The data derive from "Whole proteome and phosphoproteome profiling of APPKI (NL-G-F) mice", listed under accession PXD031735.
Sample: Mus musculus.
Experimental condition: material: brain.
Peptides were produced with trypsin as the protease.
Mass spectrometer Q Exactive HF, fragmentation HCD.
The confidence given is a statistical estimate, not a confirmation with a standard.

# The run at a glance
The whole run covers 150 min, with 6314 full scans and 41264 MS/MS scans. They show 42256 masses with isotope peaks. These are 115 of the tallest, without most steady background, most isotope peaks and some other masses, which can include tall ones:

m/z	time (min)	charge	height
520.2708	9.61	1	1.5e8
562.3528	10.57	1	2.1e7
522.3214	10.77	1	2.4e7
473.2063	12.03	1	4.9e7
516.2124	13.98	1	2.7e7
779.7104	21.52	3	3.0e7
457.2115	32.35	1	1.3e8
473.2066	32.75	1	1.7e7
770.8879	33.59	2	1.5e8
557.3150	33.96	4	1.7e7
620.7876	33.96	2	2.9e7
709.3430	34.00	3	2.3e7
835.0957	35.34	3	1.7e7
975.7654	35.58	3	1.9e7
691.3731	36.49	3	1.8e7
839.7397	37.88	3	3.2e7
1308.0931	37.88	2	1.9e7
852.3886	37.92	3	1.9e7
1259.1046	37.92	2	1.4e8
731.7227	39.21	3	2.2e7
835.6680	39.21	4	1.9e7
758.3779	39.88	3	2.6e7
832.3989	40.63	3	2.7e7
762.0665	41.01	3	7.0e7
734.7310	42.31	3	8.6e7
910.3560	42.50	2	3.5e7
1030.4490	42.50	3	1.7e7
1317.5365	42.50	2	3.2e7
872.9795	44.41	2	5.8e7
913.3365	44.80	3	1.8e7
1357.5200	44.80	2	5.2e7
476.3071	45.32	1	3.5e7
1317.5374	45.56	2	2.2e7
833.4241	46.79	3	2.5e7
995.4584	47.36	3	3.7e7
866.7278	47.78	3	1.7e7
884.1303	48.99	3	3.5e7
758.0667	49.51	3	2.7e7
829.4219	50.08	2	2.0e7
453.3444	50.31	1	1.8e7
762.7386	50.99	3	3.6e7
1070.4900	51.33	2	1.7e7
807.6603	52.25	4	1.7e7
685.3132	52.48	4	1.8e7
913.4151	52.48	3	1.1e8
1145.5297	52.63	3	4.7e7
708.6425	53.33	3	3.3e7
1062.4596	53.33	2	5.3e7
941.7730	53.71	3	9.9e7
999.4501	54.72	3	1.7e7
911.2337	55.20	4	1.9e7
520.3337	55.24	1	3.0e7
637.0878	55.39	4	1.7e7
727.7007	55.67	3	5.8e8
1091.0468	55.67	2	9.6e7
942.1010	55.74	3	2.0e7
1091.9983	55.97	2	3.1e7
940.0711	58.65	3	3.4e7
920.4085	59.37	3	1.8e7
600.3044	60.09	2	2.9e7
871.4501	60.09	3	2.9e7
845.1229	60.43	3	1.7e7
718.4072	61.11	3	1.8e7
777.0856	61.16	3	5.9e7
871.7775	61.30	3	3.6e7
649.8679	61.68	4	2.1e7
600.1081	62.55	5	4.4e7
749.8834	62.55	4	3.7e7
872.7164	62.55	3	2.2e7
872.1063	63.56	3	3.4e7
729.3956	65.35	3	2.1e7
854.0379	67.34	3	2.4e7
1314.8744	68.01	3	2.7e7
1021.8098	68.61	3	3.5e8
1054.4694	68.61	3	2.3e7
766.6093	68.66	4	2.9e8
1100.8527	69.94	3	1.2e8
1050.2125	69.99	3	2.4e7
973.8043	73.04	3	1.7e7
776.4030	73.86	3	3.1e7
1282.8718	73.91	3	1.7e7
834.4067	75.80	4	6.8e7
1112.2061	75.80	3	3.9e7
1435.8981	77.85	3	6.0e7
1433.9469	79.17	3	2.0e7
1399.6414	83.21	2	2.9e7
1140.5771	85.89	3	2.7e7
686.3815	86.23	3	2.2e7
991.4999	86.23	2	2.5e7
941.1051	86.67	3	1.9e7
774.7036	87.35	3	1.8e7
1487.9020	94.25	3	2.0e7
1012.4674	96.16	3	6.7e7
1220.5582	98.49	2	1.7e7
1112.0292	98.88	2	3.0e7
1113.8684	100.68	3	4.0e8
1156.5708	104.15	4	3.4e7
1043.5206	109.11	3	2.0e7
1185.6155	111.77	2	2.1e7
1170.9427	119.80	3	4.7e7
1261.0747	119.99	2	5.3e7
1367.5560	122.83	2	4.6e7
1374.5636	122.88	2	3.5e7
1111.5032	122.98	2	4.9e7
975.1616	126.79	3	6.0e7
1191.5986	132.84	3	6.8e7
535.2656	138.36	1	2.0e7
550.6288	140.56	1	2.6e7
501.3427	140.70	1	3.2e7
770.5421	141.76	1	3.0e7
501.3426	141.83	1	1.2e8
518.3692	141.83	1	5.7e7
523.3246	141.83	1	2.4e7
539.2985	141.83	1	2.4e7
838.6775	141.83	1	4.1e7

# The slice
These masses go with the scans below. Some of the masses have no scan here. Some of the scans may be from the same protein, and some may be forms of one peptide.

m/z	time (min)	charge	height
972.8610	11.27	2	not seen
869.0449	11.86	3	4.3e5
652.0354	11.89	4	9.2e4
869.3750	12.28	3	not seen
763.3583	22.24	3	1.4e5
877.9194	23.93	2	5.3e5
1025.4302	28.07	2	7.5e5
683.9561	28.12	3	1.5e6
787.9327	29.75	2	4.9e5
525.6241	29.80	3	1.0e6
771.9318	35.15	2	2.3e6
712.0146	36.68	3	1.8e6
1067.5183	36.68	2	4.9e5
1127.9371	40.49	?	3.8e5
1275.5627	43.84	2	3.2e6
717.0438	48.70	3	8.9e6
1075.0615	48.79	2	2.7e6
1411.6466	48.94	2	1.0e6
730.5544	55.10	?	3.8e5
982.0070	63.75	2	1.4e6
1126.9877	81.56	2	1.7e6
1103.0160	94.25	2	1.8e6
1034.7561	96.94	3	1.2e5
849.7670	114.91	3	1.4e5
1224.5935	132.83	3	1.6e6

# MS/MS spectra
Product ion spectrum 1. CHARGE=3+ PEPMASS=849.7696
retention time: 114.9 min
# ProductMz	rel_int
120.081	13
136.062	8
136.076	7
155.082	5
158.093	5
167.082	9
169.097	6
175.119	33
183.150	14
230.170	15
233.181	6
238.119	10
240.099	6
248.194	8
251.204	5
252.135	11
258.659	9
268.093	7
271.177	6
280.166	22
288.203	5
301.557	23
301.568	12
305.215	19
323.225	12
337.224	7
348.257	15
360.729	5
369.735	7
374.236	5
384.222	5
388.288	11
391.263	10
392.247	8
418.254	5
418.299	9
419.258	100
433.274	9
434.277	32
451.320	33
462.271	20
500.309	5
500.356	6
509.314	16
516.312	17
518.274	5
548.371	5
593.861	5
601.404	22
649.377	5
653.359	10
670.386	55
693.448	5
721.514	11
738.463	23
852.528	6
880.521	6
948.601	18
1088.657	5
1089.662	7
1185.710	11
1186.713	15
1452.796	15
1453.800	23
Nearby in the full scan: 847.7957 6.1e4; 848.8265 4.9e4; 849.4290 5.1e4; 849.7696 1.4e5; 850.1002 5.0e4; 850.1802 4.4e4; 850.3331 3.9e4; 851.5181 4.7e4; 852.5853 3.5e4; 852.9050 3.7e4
Putative peptide: (tmtpro)-NPPGPISS(ph)EPAS(ph)PLHTIVIR at M+1
Assignment confidence: tentative, 55%
Other candidates: (tmtpro)-NPPGPIS(ph)SEPAS(ph)PLHTIVIR at M+1 - tentative, 40%
Positional isomers that this scan does not fully resolve.
Marked peaks (best match): 155.082 [int(PG)] | 158.093 [y1-NH3] | 169.097 [int(PA)] | 175.119 [y1] | 252.135 [int(PPG)] | 271.177 [y2-NH3] | 288.203 [y2] | 305.215 [tag ion] | 360.729 [y6-H2O(2+)] | 369.735 [y6(2+)] | 391.263 [a1] | 419.258 [b1] | 462.271 [int(PPGPI)] | 500.356 [y4] | 509.314 [y9-H3PO4(2+)] | 516.312 [b2] | 601.404 [y5] | 653.359 [b4-NH3] | 670.386 [b4] | 738.463 [y6] | 852.528 [a6] | 880.521 [b6] | 948.601 [y8] | 1088.657 [y10-H3PO4] | 1089.662 [y10-H3PO4 isotope] | 1185.710 [y11-H3PO4] | 1186.713 [y11-H3PO4 isotope]

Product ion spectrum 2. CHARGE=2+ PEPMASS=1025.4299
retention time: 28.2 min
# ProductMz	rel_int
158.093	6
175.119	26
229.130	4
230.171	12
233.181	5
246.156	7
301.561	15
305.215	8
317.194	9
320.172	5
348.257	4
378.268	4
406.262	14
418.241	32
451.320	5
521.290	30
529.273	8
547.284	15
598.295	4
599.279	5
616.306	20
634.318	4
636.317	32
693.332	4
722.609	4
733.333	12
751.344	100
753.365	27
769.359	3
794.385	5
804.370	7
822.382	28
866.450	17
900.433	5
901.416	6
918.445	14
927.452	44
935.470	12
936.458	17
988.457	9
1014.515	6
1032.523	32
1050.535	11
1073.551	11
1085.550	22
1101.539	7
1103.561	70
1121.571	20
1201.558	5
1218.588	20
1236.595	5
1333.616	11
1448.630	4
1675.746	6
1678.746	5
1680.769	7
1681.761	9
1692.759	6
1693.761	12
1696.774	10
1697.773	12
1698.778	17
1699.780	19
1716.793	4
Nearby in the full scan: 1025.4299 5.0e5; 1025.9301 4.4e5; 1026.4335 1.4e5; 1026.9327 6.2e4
Putative peptide: (tmtpro)-TDDDAPS(ph)LHS(ph)ETAAR
Assignment confidence: firm, 98%
Marked peaks: 158.093 [y1-NH3] | 175.119 [y1] | 229.130 [y2-NH3] | 246.156 [y2] | 305.215 [tag ion] | 317.194 [y3] | 378.268 [a1] | 406.262 [b1] | 418.241 [y4] | 521.290 [b2] | 529.273 [y5-H2O] | 547.284 [y5] | 616.306 [y6-H3PO4] | 636.317 [b3] | 733.333 [b4-H2O] | 751.344 [b4] | 753.365 [y7-H3PO4] | 794.385 [a5] | 804.370 [b5-H2O] | 822.382 [b5] | 866.450 [y8-H3PO4] | 901.416 [b6-H2O] | 988.457 [b7-H3PO4] | 1101.539 [b8-H3PO4]

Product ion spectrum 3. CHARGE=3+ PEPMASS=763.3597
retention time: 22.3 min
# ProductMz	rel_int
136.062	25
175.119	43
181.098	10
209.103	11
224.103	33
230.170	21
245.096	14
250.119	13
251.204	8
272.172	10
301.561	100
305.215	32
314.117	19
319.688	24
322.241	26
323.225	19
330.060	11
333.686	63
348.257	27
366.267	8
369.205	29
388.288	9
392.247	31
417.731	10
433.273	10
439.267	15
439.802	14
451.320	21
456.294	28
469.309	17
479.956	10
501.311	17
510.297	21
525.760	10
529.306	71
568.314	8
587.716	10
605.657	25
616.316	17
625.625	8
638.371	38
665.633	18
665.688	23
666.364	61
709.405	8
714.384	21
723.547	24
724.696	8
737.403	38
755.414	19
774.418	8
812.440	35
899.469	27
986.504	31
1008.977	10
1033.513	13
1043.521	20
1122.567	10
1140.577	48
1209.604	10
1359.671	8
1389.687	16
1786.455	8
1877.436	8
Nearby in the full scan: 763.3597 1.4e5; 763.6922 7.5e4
Putative peptide: (tmtpro)-SHHAPM(ox)S(ph)PGSSGGGGQPLAR
Assignment confidence: firm, 99%
Marked peaks: 175.119 [y1] | 209.103 [int(HA)] | 245.096 [int(PM(ox))] | 305.215 [tag ion] | 333.686 [b3(2+)] | 369.205 [b4(2+)] | 392.247 [b1] | 417.731 [b5(2+)] | 439.267 [y4-NH3] | 456.294 [y4] | 501.311 [a2] | 525.760 [b7-H3PO4(2+)] | 529.306 [b2] | 638.371 [a3] | 666.364 [b3] | 709.405 [a4] | 737.403 [b4] | 755.414 [y8] | 812.440 [y9] | 899.469 [y10] | 986.504 [y11] | 1043.521 [y12] | 1122.567 [y13-H2O] | 1140.577 [y13] | 1209.604 [y14-H3PO4]

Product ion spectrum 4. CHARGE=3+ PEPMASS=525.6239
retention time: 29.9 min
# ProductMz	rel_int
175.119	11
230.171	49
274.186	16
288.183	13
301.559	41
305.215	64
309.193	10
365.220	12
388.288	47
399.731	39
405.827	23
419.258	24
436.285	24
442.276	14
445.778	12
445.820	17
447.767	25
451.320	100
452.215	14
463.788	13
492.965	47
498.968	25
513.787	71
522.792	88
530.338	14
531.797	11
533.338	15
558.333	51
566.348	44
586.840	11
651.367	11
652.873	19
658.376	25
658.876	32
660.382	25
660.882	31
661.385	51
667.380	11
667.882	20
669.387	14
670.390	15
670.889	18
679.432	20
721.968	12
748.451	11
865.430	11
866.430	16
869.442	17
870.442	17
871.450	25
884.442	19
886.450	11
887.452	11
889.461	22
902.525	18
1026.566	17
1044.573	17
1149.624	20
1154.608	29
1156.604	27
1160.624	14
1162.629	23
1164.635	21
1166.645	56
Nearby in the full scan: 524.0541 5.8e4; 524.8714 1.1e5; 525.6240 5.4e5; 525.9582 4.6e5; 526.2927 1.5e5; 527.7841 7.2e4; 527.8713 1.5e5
Putative peptide: (tmtpro)-NRPGS(ph)LDK(tmtpro)
Assignment confidence: firm, 99%
Marked peaks: 288.183 [b2(2+)] | 305.215 [tag ion] | 365.220 [b4(2+)] | 399.731 [b5-H3PO4(2+)] | 419.258 [b1] | 451.320 [y1] | 492.965 [parent-H3PO4(3+)] | 513.787 [b7-H3PO4(2+)] | 558.333 [b2-NH3] | 566.348 [y2] | 679.432 [y3] | 748.451 [y4-H3PO4] | 902.525 [y6-H3PO4] | 1026.566 [b7-H3PO4] | 1156.604 [y7]

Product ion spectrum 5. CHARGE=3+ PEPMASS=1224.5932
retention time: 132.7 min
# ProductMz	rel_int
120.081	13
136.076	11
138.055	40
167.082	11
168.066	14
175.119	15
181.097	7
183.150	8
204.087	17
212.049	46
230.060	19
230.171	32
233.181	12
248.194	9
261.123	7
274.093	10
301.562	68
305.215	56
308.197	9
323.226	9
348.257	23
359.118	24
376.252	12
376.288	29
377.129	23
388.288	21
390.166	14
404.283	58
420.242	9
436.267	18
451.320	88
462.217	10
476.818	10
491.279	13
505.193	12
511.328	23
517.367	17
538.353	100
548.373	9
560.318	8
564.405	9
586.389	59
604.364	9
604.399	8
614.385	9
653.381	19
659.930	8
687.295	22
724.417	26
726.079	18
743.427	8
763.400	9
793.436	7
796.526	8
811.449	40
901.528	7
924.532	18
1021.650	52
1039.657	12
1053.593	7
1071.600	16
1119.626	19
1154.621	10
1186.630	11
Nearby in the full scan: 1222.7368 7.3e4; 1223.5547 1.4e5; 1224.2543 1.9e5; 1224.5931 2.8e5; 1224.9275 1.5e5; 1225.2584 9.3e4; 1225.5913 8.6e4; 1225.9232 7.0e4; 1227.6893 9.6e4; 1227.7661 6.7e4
Putative peptide: no reliable match

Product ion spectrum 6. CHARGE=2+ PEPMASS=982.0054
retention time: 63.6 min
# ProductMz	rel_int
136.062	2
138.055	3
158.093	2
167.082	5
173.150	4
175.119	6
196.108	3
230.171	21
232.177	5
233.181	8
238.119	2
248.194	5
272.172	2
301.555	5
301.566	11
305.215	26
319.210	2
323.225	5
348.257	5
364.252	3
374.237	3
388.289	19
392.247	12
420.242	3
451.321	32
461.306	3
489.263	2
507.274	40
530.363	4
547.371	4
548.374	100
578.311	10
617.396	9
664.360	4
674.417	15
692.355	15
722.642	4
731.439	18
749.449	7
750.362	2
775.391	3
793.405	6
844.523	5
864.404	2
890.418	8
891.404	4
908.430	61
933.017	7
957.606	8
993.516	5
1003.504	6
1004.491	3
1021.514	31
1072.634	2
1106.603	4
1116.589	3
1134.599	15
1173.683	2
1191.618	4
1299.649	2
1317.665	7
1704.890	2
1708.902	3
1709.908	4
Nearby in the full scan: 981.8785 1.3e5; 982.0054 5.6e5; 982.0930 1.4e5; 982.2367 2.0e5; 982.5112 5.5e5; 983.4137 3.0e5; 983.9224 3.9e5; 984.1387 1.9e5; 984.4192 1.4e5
Putative peptide: (tmtpro)-SDANTDLIGGS(ph)PK(tmtpro)
Assignment confidence: firm, 99%
Marked peaks: 305.215 [tag ion] | 364.252 [a1] | 392.247 [b1] | 451.321 [y1] | 489.263 [b2-H2O] | 507.274 [b2] | 530.363 [y2-H2O] | 548.374 [y2] | 578.311 [b3] | 617.396 [y3-H3PO4] | 664.360 [a4] | 674.417 [y4-H3PO4] | 692.355 [b4] | 731.439 [y5-H3PO4] | 775.391 [b5-H2O] | 793.405 [b5] | 844.523 [y6-H3PO4] | 890.418 [b6-H2O] | 891.404 [b6-NH3] | 908.430 [b6] | 933.017 [parent-H3PO4(2+)] | 957.606 [y7-H3PO4] | 993.516 [a7] | 1003.504 [b7-H2O] | 1004.491 [b7-NH3] | 1021.514 [b7] | 1072.634 [y8-H3PO4] | 1106.603 [a8] | 1116.589 [b8-H2O] | 1134.599 [b8] | 1173.683 [y9-H3PO4] | 1191.618 [b9] | 1317.665 [b11-H3PO4]

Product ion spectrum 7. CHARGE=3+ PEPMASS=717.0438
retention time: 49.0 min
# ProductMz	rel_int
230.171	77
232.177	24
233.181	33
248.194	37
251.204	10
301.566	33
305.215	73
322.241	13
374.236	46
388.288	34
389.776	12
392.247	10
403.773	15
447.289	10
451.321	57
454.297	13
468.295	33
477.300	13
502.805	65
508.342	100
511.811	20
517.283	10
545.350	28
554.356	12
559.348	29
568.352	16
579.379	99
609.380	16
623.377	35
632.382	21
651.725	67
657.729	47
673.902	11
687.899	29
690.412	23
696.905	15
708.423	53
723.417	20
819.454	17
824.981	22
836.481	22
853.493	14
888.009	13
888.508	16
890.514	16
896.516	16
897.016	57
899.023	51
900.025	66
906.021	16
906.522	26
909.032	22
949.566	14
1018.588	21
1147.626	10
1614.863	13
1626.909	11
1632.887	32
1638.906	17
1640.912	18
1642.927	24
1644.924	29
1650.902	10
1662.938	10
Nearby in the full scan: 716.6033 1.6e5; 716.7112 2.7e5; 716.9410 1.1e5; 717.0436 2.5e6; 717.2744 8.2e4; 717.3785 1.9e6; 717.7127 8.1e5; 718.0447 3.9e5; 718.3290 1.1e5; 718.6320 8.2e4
Putative peptide: (tmtpro)-S(ph)K(tmtpro)ES(ph)LQEAGK(tmtpro)
Assignment confidence: firm, 99%
Marked peaks: 305.215 [tag ion] | 403.773 [b2-H3PO4(2+)] | 451.321 [y1] | 468.295 [b3-H3PO4(2+)] | 508.342 [y2] | 517.283 [b3(2+)] | 579.379 [y3] | 690.412 [y4-H2O] | 708.423 [y4] | 819.454 [y5-NH3] | 836.481 [y5] | 949.566 [y6] | 1018.588 [y7-H3PO4] | 1147.626 [y8-H3PO4]

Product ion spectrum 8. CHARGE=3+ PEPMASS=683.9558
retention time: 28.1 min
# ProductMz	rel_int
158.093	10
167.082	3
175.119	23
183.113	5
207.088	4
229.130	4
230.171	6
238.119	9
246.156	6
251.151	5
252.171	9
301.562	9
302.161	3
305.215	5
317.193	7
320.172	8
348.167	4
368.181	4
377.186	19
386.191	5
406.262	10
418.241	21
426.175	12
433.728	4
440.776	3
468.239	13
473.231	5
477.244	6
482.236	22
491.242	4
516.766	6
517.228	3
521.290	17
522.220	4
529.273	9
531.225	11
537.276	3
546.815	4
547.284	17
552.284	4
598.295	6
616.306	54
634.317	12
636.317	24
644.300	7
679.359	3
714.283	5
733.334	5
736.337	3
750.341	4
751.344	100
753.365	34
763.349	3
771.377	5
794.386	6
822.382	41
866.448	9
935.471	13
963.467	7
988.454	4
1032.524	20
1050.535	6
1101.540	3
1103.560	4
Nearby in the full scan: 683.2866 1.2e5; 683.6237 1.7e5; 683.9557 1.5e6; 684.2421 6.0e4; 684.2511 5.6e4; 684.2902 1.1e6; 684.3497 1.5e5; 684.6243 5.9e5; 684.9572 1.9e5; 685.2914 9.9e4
Same neutral mass as scan 2, in a different charge state and at about the same time. Shared peaks include scan 2's b3, b4, b5, y1, y2, y3, y4 and y5.
Putative peptide: (tmtpro)-TDDDAPS(ph)LHS(ph)ETAAR
Assignment confidence: firm, 99%
Marked peaks: 158.093 [y1-NH3] | 175.119 [y1] | 229.130 [y2-NH3] | 246.156 [y2] | 251.151 [int(LH)] | 305.215 [tag ion] | 317.193 [y3] | 377.186 [y7-H3PO4(2+)] | 406.262 [b1] | 418.241 [y4] | 426.175 [y7(2+)] | 433.728 [y8-H3PO4(2+)] | 517.228 [y9-H3PO4(2+)] | 521.290 [b2] | 529.273 [y5-H2O] | 547.284 [y5] | 616.306 [y6-H3PO4] | 636.317 [b3] | 714.283 [y6] | 733.334 [b4-H2O] | 751.344 [b4] | 753.365 [y7-H3PO4] | 794.386 [a5] | 822.382 [b5] | 866.448 [y8-H3PO4] | 988.454 [b7-H3PO4] | 1101.540 [b8-H3PO4]

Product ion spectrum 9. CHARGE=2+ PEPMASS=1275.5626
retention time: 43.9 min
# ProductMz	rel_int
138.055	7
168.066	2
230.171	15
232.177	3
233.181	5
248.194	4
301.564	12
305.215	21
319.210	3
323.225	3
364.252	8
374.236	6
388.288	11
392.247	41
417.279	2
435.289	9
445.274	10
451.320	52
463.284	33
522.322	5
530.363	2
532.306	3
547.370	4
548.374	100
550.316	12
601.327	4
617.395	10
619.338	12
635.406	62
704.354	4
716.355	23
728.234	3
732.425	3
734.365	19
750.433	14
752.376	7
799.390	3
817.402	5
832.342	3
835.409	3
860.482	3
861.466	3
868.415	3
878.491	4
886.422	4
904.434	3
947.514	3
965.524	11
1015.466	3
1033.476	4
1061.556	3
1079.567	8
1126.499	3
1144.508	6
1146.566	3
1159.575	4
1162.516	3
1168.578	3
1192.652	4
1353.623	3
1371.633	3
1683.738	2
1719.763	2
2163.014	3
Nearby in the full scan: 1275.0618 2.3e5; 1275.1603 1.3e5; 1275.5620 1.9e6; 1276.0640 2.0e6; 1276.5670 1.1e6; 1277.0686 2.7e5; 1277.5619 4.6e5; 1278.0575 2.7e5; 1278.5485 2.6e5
Putative peptide: (tmtpro)-SASS(ph)DTS(ph)EELNSQDSPK(tmtpro)
Assignment confidence: fair, 65%
Other candidates: (tmtpro)-SASSDT(ph)S(ph)EELNSQDSPK(tmtpro) - speculative, 30%; (tmtpro)-SASS(ph)DT(ph)SEELNSQDSPK(tmtpro) - speculative, 5%
Positional isomers that this scan does not fully resolve.
Marked peaks (best match): 305.215 [tag ion] | 364.252 [a1] | 392.247 [b1] | 435.289 [a2] | 445.274 [b2-H2O] | 451.320 [y1] | 463.284 [b2] | 522.322 [a3] | 530.363 [y2-H2O] | 532.306 [b3-H2O] | 548.374 [y2] | 550.316 [b3] | 617.395 [y3-H2O] | 619.338 [b4-H3PO4] | 635.406 [y3] | 732.425 [y4-H2O] | 734.365 [b5-H3PO4] | 750.433 [y4] | 832.342 [b5] | 835.409 [b6-H3PO4] | 860.482 [y5-H2O] | 861.466 [y5-NH3] | 868.415 [y13-H3PO4(2+)] | 878.491 [y5] | 947.514 [y6-H2O] | 965.524 [y6] | 1061.556 [y7-H2O] | 1079.567 [y7] | 1192.652 [y8]

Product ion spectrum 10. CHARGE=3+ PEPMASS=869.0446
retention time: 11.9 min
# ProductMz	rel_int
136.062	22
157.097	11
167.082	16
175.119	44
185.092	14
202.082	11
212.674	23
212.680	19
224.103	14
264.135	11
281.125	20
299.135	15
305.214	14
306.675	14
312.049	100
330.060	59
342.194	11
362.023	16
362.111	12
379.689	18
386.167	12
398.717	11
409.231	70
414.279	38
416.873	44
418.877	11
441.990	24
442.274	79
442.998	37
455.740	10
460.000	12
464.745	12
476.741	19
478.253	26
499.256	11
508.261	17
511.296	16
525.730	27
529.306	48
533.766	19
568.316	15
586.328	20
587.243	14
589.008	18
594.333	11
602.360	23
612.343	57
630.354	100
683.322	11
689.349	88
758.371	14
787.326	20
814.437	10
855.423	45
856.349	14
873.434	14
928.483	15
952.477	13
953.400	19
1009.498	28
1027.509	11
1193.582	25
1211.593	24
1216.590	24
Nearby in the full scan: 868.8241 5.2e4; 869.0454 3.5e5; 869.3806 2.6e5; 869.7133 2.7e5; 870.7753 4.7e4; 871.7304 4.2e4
Putative peptide: (tmtpro)-HSTPSNSSNPSGPPS(ph)PNS(ph)PHR
Assignment confidence: fair, 65%
Other candidates: (tmtpro)-HSTPSNSSNPS(ph)GPPSPNS(ph)PHR - speculative, 10%; (tmtpro)-HSTPSNSS(ph)NPSGPPSPNS(ph)PHR - speculative, 10%; (tmtpro)-HSTPSNS(ph)SNPSGPPSPNS(ph)PHR - speculative, 10%
Positional isomers that this scan does not fully resolve.
Marked peaks (best match): 157.097 [int(PS-CO)] | 167.082 [int(PS-H2O)] | 175.119 [y1] | 185.092 [int(PS)] | 202.082 [int(SN)] | 281.125 [int(PSN-H2O)] | 299.135 [int(PSN)] | 305.214 [tag ion] | 306.675 [b3-H2O(2+)] | 362.111 [int(PPS(ph))] | 386.167 [int(PSNS)] | 398.717 [b5-H2O(2+)] | 409.231 [y3] | 414.279 [a1] | 442.274 [b1] | 455.740 [b6-H2O(2+)] | 464.745 [b6(2+)] | 478.253 [y4-H3PO4] | 499.256 [b7-H2O(2+)] | 508.261 [b7(2+)] | 511.296 [b2-H2O] | 525.730 [y9-H3PO4(2+)] | 529.306 [b2] | 587.243 [int(PSNSSN)] | 602.360 [a3] | 612.343 [b3-H2O] | 630.354 [b3] | 689.349 [y6-H3PO4] | 787.326 [y6] | 814.437 [b5] | 856.349 [y7-H3PO4] | 928.483 [b6] | 953.400 [y8-H3PO4] | 1216.590 [b9]

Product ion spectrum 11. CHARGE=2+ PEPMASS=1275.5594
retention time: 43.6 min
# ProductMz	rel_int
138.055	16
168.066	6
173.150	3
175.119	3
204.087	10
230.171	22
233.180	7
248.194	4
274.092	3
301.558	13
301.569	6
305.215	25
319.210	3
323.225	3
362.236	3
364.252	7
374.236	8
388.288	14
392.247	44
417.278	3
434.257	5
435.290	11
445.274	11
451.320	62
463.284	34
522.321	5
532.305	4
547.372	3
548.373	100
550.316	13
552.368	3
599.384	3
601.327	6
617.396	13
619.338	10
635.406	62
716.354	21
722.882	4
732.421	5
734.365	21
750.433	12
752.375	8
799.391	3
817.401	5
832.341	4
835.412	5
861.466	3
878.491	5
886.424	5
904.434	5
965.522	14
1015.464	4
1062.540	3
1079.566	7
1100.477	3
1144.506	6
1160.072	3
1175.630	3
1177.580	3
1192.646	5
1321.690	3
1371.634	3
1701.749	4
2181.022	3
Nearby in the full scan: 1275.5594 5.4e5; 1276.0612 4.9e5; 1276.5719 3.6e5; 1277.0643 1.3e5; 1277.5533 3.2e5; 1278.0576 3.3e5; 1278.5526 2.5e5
Putative peptide: (tmtpro)-SASS(ph)DTS(ph)EELNSQDSPK(tmtpro)
Assignment confidence: fair, 65%
Other candidates: (tmtpro)-SASSDT(ph)S(ph)EELNSQDSPK(tmtpro) - speculative, 25%
Positional isomers that this scan does not fully resolve.
Marked peaks (best match): 305.215 [tag ion] | 364.252 [a1] | 392.247 [b1] | 435.290 [a2] | 445.274 [b2-H2O] | 451.320 [y1] | 463.284 [b2] | 522.321 [a3] | 532.305 [b3-H2O] | 548.373 [y2] | 550.316 [b3] | 617.396 [y3-H2O] | 619.338 [b4-H3PO4] | 635.406 [y3] | 732.421 [y4-H2O] | 734.365 [b5-H3PO4] | 750.433 [y4] | 832.341 [b5] | 835.412 [b6-H3PO4] | 861.466 [y5-NH3] | 878.491 [y5] | 965.522 [y6] | 1062.540 [y7-NH3] | 1079.566 [y7] | 1175.630 [y8-NH3] | 1192.646 [y8] | 1321.690 [y9] | 1701.749 [y12-NH3]

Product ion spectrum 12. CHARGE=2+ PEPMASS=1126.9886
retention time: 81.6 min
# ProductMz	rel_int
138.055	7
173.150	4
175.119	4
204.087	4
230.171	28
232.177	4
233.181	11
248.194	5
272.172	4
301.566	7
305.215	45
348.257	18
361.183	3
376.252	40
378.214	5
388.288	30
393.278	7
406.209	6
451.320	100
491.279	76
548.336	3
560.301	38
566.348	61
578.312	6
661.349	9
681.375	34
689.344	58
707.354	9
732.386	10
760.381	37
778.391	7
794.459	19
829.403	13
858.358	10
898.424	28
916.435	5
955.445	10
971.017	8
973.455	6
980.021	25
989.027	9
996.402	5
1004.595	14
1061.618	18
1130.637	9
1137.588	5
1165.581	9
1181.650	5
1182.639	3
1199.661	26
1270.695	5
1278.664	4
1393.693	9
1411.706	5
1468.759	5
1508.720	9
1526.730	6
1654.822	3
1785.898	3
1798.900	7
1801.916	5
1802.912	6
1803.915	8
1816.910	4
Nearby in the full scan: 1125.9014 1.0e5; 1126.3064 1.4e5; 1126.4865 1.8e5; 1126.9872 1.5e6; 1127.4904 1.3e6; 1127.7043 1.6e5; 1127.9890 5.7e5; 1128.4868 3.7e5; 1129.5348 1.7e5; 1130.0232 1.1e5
Putative peptide: (tmtpro)-ADS(ph)EAS(ph)S(ph)GPLLDDK(tmtpro)
Assignment confidence: tentative, 50%
Other candidates: none of these - tentative, 50%
Marked peaks: 305.215 [tag ion] | 348.257 [a1] | 376.252 [b1] | 451.320 [y1] | 491.279 [b2] | 548.336 [y2-H2O] | 560.301 [b3-H3PO4] | 566.348 [y2] | 681.375 [y3] | 689.344 [b4-H3PO4] | 760.381 [b5-H3PO4] | 794.459 [y4] | 858.358 [b5] | 1004.595 [y6] | 1061.618 [y7] | 1130.637 [y8-H3PO4]

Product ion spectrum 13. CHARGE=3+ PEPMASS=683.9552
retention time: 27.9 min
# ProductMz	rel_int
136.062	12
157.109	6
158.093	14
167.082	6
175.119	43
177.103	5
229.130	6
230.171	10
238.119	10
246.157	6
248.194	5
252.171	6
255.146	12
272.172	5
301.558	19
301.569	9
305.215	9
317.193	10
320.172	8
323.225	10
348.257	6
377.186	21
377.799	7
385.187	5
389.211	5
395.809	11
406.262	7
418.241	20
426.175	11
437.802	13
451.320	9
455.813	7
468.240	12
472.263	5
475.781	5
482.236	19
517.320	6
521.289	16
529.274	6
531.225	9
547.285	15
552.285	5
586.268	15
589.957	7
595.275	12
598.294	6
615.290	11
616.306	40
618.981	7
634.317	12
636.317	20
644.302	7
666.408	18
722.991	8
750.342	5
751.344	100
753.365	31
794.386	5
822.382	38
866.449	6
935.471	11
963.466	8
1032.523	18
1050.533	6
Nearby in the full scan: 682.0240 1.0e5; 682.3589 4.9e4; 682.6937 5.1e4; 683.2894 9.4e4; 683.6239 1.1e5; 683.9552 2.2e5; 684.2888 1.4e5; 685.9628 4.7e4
Same neutral mass as scan 2, at another charge and at about the same time. Recurring here: that scan's b3, b4, b5, y1, y2, y3, y4 and y5.
Putative peptide: (tmtpro)-TDDDAPS(ph)LHS(ph)ETAAR
Assignment confidence: firm, 99%
Marked peaks: 157.109 [y1-H2O] | 158.093 [y1-NH3] | 175.119 [y1] | 229.130 [y2-NH3] | 246.157 [y2] | 305.215 [tag ion] | 317.193 [y3] | 377.186 [y7-H3PO4(2+)] | 406.262 [b1] | 418.241 [y4] | 426.175 [y7(2+)] | 521.289 [b2] | 529.274 [y5-H2O] | 547.285 [y5] | 616.306 [y6-H3PO4] | 636.317 [b3] | 751.344 [b4] | 753.365 [y7-H3PO4] | 794.386 [a5] | 822.382 [b5] | 866.449 [y8-H3PO4]

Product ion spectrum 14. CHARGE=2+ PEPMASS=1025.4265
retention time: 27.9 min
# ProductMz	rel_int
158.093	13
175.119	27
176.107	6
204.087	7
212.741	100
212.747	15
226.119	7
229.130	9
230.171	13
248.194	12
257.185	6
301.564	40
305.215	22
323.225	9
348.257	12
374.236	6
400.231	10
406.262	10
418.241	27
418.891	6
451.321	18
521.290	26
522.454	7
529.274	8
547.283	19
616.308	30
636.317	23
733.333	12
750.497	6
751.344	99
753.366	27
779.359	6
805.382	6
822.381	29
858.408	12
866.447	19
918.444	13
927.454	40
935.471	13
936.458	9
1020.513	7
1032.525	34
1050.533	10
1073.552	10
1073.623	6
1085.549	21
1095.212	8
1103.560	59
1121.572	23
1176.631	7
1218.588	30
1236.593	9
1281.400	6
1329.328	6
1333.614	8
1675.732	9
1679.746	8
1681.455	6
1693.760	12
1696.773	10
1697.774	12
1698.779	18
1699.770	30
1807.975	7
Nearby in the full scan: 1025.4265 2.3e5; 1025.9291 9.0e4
Same neutral mass as scan 13, in a different charge state and at about the same time. The peaks in common include that scan's b1, b2, b3, b4, b5, y1, y4 and y5.
Putative peptide: (tmtpro)-TDDDAPS(ph)LHS(ph)ETAAR
Assignment confidence: good, 95%
Marked peaks: 158.093 [y1-NH3] | 175.119 [y1] | 229.130 [y2-NH3] | 305.215 [tag ion] | 400.231 [y4-H2O] | 406.262 [b1] | 418.241 [y4] | 521.290 [b2] | 529.274 [y5-H2O] | 547.283 [y5] | 616.308 [y6-H3PO4] | 636.317 [b3] | 733.333 [b4-H2O] | 751.344 [b4] | 753.366 [y7-H3PO4] | 822.381 [b5] | 866.447 [y8-H3PO4]

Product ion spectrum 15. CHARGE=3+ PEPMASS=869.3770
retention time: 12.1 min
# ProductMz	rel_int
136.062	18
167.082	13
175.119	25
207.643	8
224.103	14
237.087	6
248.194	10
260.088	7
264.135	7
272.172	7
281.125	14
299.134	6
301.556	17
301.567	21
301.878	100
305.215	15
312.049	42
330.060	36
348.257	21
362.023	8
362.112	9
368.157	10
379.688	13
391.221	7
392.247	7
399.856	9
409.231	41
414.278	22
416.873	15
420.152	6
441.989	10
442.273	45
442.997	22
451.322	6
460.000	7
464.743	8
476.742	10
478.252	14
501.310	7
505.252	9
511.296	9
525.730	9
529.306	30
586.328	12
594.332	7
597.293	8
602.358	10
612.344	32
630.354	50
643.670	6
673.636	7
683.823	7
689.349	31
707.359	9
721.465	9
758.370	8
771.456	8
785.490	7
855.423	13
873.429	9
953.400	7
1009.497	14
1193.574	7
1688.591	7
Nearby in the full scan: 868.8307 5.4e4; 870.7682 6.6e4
Putative peptide: (tmtpro)-HSTPSNSSNPSGPPS(ph)PNS(ph)PHR at M+1
Assignment confidence: fair, 70%
Other candidates: none of these - speculative, 30%
Marked peaks: 175.119 [y1] | 281.125 [int(PSN-H2O)] | 299.134 [int(PSN)] | 305.215 [tag ion] | 362.112 [int(PPS(ph))] | 391.221 [y3-H2O] | 409.231 [y3] | 414.278 [a1] | 442.273 [b1] | 464.743 [b6(2+)] | 478.252 [y4-H3PO4] | 501.310 [a2] | 511.296 [b2-H2O] | 525.730 [y9-H3PO4(2+)] | 529.306 [b2] | 602.358 [a3] | 612.344 [b3-H2O] | 630.354 [b3] | 689.349 [y6-H3PO4] | 953.400 [y8-H3PO4]

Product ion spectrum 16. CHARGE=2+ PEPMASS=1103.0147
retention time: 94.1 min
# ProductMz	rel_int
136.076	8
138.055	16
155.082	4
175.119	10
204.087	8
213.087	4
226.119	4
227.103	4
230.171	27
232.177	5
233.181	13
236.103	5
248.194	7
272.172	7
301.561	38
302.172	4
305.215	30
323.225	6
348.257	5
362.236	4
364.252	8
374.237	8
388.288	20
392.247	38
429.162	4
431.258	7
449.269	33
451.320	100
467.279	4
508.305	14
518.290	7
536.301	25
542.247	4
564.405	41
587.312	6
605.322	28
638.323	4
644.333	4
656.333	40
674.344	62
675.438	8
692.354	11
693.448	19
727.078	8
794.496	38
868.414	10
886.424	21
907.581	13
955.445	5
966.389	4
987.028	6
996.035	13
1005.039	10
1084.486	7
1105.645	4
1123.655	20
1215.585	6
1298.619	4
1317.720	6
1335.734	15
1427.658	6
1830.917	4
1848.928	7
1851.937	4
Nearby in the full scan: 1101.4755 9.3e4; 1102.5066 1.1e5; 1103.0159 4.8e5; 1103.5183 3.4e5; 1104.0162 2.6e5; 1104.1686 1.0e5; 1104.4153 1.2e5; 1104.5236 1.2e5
Putative peptide: (tmtpro)-SGSS(ph)S(ph)PDSEITELK(tmtpro)
Assignment confidence: good, 95%
Marked peaks: 213.087 [int(PD)] | 305.215 [tag ion] | 364.252 [a1] | 392.247 [b1] | 429.162 [int(PDSE)] | 431.258 [b2-H2O] | 449.269 [b2] | 451.320 [y1] | 508.305 [a3] | 518.290 [b3-H2O] | 536.301 [b3] | 542.247 [int(PDSEI)] | 564.405 [y2] | 605.322 [b4-H3PO4] | 675.438 [y3-H2O] | 693.448 [y3] | 794.496 [y4] | 907.581 [y5] | 1105.645 [y7-H2O] | 1123.655 [y7] | 1317.720 [y9-H2O] | 1335.734 [y9]

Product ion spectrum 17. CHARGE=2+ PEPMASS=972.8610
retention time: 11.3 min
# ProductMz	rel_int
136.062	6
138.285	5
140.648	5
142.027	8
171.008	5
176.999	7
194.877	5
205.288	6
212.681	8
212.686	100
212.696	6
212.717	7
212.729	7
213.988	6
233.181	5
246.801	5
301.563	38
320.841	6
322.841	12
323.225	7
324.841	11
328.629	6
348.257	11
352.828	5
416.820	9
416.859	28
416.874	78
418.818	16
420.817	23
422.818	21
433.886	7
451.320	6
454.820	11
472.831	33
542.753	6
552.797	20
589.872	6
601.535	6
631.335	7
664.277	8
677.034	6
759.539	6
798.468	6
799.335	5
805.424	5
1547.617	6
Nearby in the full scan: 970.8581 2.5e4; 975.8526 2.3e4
Putative peptide: no reliable match

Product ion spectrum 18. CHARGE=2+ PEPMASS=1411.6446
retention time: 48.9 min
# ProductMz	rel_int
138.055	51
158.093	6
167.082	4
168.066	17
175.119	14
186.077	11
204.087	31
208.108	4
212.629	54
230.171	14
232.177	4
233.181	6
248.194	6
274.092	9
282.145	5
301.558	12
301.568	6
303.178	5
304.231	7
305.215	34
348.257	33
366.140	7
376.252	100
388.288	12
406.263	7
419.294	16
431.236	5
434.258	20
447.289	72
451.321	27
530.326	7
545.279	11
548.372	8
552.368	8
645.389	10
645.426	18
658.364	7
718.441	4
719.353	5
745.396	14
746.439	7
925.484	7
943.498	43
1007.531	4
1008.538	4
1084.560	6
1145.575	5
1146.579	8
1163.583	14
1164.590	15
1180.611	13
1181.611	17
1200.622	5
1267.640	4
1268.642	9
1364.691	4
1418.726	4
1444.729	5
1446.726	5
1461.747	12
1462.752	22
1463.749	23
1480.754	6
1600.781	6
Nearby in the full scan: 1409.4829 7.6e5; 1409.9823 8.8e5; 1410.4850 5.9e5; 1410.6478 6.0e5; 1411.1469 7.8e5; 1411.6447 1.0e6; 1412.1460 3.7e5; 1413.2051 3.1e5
Putative peptide: (tmtpro)-AAPTTSSSSS(ph)PPSPAS(ph)PTSLNQGAR at M+2
Assignment confidence: fair, 70%
Other candidates: (tmtpro)-AAPTTSSSS(ph)SPPSPAS(ph)PTSLNQGAR at M+2 - speculative, 15%; none of these - speculative, 15%
Positional isomers that this scan does not fully resolve.
Marked peaks (best match): 158.093 [y1-NH3] | 175.119 [y1] | 282.145 [int(PPS)] | 303.178 [y3] | 305.215 [tag ion] | 348.257 [a1] | 376.252 [b1] | 419.294 [a2] | 431.236 [y4] | 447.289 [b2] | 545.279 [y5] | 645.389 [b4] | 658.364 [y6] | 718.441 [a5] | 745.396 [y7] | 746.439 [b5] | 925.484 [y9-H2O] | 943.498 [y9] | 1007.531 [b8] | 1008.538 [b8 isotope] | 1163.583 [b10-H3PO4] | 1164.590 [b10-H3PO4 isotope] | 1180.611 [y12-H3PO4] | 1181.611 [y12-H3PO4 isotope] | 1267.640 [y13-H3PO4] | 1268.642 [y13-H3PO4 isotope] | 1364.691 [y14-H3PO4] | 1444.729 [b13-H3PO4] | 1461.747 [y15-H3PO4] | 1462.752 [y15-H3PO4 isotope] | 1463.749 [y15-H3PO4 2nd isotope]

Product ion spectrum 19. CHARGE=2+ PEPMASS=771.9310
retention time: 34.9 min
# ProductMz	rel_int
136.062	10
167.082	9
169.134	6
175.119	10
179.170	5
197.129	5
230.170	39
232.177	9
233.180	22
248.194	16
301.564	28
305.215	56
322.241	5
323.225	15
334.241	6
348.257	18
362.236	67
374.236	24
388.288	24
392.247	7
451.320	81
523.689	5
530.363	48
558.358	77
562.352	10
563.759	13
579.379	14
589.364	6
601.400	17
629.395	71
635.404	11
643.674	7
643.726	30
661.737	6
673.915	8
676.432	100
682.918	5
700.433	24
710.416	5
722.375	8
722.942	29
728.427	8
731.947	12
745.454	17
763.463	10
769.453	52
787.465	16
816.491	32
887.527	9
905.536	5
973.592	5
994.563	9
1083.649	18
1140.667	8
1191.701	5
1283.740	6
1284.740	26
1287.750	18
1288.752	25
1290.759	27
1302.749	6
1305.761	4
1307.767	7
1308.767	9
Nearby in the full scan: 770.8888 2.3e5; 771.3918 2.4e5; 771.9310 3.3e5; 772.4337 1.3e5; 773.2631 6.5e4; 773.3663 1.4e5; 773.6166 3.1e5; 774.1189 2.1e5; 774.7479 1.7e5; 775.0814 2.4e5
Putative peptide: (tmtpro)-GPVAAS(ph)PQK(tmtpro)
Assignment confidence: firm, 99%
Marked peaks: 169.134 [int(PV-CO)] | 197.129 [int(PV)] | 305.215 [tag ion] | 334.241 [a1] | 362.236 [b1] | 451.320 [y1] | 530.363 [a3] | 558.358 [b3] | 562.352 [y2-NH3] | 579.379 [y2] | 601.400 [a4] | 629.395 [b4] | 676.432 [y3] | 700.433 [b5] | 722.942 [parent-H3PO4(2+)] | 745.454 [y4-H3PO4] | 769.453 [b6-H3PO4] | 816.491 [y5-H3PO4] | 887.527 [y6-H3PO4] | 994.563 [b8-H3PO4] | 1083.649 [y8-H3PO4]

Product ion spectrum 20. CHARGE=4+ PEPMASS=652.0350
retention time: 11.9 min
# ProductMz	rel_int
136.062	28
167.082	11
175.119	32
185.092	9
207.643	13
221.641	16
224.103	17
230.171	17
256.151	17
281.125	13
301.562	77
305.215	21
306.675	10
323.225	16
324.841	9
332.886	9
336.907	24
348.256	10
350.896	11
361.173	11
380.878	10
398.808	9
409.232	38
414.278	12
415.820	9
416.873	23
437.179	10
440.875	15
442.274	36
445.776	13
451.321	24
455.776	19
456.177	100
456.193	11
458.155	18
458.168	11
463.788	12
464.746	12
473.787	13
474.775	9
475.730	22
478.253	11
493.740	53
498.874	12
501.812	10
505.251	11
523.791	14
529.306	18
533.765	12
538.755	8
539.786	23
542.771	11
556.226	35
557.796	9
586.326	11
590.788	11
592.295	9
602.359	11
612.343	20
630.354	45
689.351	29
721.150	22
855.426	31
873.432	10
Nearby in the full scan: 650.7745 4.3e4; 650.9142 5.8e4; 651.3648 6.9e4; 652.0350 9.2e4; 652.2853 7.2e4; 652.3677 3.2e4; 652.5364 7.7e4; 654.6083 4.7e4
Putative peptide: (tmtpro)-HSTPSNS(ph)SNPSGPPSPNS(ph)PHR
Assignment confidence: tentative, 40%
Other candidates: (tmtpro)-HSTPSNSS(ph)NPSGPPSPNS(ph)PHR - speculative, 30%; (tmtpro)-HSTPSNSSNPS(ph)GPPSPNS(ph)PHR - speculative, 10%; (tmtpro)-HSTPS(ph)NSSNPSGPPSPNS(ph)PHR - speculative, 5%
Positional isomers that this scan does not fully resolve.
Marked peaks (best match): 175.119 [y1] | 221.641 [b1(2+)] | 256.151 [b2-H2O(2+)] | 305.215 [tag ion] | 306.675 [b3-H2O(2+)] | 409.232 [y3] | 414.278 [a1] | 442.274 [b1] | 464.746 [b6(2+)] | 478.253 [y4-H3PO4] | 529.306 [b2] | 542.771 [b8-H3PO4(2+)] | 592.295 [y5-H3PO4] | 602.359 [a3] | 612.343 [b3-H2O] | 630.354 [b3] | 689.351 [y6-H3PO4] | 873.432 [y8-H3PO4]

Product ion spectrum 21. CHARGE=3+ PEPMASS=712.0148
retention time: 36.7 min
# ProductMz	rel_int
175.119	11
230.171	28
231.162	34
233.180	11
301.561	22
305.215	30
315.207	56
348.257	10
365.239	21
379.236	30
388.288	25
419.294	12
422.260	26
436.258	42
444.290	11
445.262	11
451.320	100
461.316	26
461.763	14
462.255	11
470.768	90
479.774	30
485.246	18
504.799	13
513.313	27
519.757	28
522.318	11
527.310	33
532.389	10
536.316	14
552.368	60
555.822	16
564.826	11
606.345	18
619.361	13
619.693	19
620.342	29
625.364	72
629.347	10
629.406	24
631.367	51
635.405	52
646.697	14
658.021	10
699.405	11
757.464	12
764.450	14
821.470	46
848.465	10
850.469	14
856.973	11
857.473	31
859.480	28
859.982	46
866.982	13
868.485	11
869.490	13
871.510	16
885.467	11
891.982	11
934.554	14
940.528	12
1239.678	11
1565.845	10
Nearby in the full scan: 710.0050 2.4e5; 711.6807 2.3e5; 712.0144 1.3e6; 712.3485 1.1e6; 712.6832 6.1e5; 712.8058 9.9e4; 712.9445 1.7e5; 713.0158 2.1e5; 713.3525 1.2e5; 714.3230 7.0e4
Putative peptide: (tmtpro)-RVS(ph)QNS(ph)LGEM(ox)TK(tmtpro)
Assignment confidence: good, 95%
Marked peaks: 231.162 [b1(2+)] | 305.215 [tag ion] | 315.207 [b3-H3PO4(2+)] | 379.236 [b4-H3PO4(2+)] | 436.258 [b5-H3PO4(2+)] | 451.320 [y1] | 461.316 [b1] | 485.246 [b5(2+)] | 519.757 [b6-H3PO4(2+)] | 532.389 [a2] | 552.368 [y2] | 629.406 [b3-H3PO4] | 635.405 [y3-CH4SO] | 699.405 [y3] | 757.464 [b4-H3PO4] | 764.450 [y4-CH4SO] | 821.470 [y5-CH4SO] | 871.510 [b5-H3PO4] | 885.467 [y5] | 934.554 [y6-CH4SO]

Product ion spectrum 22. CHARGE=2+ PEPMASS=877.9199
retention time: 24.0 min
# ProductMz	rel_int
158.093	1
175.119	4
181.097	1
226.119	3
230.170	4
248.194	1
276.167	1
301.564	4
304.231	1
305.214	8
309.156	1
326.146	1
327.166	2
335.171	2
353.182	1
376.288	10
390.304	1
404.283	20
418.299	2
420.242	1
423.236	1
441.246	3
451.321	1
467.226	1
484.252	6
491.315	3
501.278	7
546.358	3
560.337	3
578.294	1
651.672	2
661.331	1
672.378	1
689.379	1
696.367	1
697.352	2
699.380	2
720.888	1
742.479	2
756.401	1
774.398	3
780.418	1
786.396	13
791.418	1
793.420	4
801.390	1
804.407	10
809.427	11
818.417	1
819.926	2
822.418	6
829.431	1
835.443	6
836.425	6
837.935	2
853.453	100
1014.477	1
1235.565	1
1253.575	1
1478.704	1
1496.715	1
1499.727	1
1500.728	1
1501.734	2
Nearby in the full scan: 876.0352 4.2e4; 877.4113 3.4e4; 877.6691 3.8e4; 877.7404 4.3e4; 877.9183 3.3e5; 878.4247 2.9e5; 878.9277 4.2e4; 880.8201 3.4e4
Putative peptide: (tmtpro)-VSS(ph)EDPGPTPQTR
Assignment confidence: firm, 98%
Marked peaks: 158.093 [y1-NH3] | 175.119 [y1] | 226.119 [int(PQ)] | 276.167 [y2] | 305.214 [tag ion] | 309.156 [int(TPQ-H2O)] | 327.166 [int(TPQ)] | 353.182 [int(PGPT)] | 376.288 [a1] | 404.283 [b1] | 484.252 [y4-NH3] | 491.315 [b2] | 501.278 [y4] | 560.337 [b3-H3PO4] | 578.294 [int(PGPTPQ)] | 689.379 [b4-H3PO4] | 699.380 [y6] | 756.401 [y7] | 804.407 [b5-H3PO4] | 835.443 [y8-H2O] | 836.425 [y8-NH3] | 853.453 [y8] | 1253.575 [y12-H3PO4]

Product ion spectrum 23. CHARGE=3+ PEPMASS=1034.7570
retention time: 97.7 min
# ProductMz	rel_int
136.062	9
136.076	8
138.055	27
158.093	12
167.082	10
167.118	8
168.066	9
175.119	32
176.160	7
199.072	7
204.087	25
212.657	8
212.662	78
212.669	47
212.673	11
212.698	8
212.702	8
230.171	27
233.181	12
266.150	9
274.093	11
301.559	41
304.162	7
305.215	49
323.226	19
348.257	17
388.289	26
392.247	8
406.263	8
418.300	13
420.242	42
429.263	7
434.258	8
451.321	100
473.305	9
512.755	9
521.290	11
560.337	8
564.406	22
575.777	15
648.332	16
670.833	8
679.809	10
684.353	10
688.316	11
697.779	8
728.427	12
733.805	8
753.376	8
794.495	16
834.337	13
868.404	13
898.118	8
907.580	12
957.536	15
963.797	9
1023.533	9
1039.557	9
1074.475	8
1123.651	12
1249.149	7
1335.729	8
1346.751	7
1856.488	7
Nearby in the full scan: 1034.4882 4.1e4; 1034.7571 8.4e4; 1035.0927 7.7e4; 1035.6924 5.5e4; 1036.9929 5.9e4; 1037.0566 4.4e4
Putative peptide: (tmtpro)-DTYS(ph)DRSGS(ph)S(ph)S(ph)PDSEITELK(tmtpro)
Assignment confidence: speculative, 35%
Other candidates: (tmtpro)-DTYS(ph)DRS(ph)GSS(ph)S(ph)PDSEITELK(tmtpro) - speculative, 30%; (tmtpro)-DTYS(ph)DRS(ph)GS(ph)SS(ph)PDSEITELK(tmtpro) - speculative, 25%; (tmtpro)-DTYS(ph)DRS(ph)GS(ph)S(ph)SPDSEITELK(tmtpro) - speculative, 5%
Positional isomers that this scan does not fully resolve.
Marked peaks (best match): 136.076 [imm Y] | 305.215 [tag ion] | 392.247 [a1] | 420.242 [b1] | 451.321 [y1] | 512.755 [b6-H3PO4(2+)] | 521.290 [b2] | 564.406 [y2] | 684.353 [b3] | 753.376 [b4-H3PO4] | 794.495 [y4] | 868.404 [b5-H3PO4] | 907.580 [y5] | 1123.651 [y7] | 1335.729 [y9]

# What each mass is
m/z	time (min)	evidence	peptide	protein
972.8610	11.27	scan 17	unlabelled	-
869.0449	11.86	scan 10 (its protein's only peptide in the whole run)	(tmtpro)-HSTPSNSSNPSGPPS(ph)PNS(ph)PHR (site uncertain)	Cdc42bpb (rests on one peptide)
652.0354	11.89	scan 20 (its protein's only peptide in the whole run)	(tmtpro)-HSTPSNS(ph)SNPSGPPSPNS(ph)PHR (site uncertain)	Cdc42bpb (rests on one peptide)
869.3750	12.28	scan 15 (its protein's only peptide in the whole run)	(tmtpro)-HSTPSNSSNPSGPPS(ph)PNS(ph)PHR at M+1 (uncertain)	Cdc42bpb, if the peptide is right (rests on one peptide)
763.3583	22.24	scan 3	(tmtpro)-SHHAPM(ox)S(ph)PGSSGGGGQPLAR	Arid1a
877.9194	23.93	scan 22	(tmtpro)-VSS(ph)EDPGPTPQTR	Skt
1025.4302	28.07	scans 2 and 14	(tmtpro)-TDDDAPS(ph)LHS(ph)ETAAR	Grm5
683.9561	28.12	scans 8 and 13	(tmtpro)-TDDDAPS(ph)LHS(ph)ETAAR	Grm5
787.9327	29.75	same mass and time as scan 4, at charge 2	(tmtpro)-NRPGS(ph)LDK(tmtpro)	Skt
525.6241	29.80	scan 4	(tmtpro)-NRPGS(ph)LDK(tmtpro)	Skt
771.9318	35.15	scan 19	(tmtpro)-GPVAAS(ph)PQK(tmtpro)	Akap5
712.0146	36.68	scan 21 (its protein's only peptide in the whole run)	(tmtpro)-RVS(ph)QNS(ph)LGEM(ox)TK(tmtpro)	Kidins220 (rests on one peptide)
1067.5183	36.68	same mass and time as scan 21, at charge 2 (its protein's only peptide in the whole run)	(tmtpro)-RVS(ph)QNS(ph)LGEM(ox)TK(tmtpro)	Kidins220 (rests on one peptide)
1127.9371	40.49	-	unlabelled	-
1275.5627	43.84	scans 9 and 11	(tmtpro)-SASS(ph)DTS(ph)EELNSQDSPK(tmtpro) (site uncertain)	Nherf1
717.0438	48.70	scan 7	(tmtpro)-S(ph)K(tmtpro)ES(ph)LQEAGK(tmtpro)	Slc16a1
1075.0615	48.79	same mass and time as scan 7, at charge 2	(tmtpro)-S(ph)K(tmtpro)ES(ph)LQEAGK(tmtpro)	Slc16a1
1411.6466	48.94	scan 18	(tmtpro)-AAPTTSSSSS(ph)PPSPAS(ph)PTSLNQGAR at M+2 (site uncertain)	Skt
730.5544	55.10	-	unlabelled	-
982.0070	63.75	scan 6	(tmtpro)-SDANTDLIGGS(ph)PK(tmtpro)	Slc16a1
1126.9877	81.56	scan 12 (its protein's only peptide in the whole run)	(tmtpro)-ADS(ph)EAS(ph)S(ph)GPLLDDK(tmtpro) (only a guess)	Srgap3, if the peptide is right (rests on one peptide)
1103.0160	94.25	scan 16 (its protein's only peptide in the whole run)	(tmtpro)-SGSS(ph)S(ph)PDSEITELK(tmtpro)	Ctps1 (rests on one peptide)
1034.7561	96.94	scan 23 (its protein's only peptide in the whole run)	(tmtpro)-DTYS(ph)DRSGS(ph)S(ph)S(ph)PDSEITELK(tmtpro) (site uncertain)	Ctps1 (rests on one peptide)
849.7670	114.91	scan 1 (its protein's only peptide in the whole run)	(tmtpro)-NPPGPISS(ph)EPAS(ph)PLHTIVIR at M+1 (site uncertain)	Srgap3 (rests on one peptide)
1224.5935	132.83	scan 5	unlabelled	-

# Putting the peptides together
- Scans 4, 18 and 22: 3 peptides of Sickle tail protein (Skt, A2AQ25). These scans cover residues 1085-1097, 1758-1765 and 1890-1914 of its 1946 residues.
- Scans 6 and 7: 2 peptides of Monocarboxylate transporter 1 (Slc16a1, P53986). These scans cover residues 210-232 of its 493 residues.
- Scans 16 and 23: 2 peptides of CTP synthase 1 (Ctps1, P70698). These scans cover residues 565-584 of its 591 residues.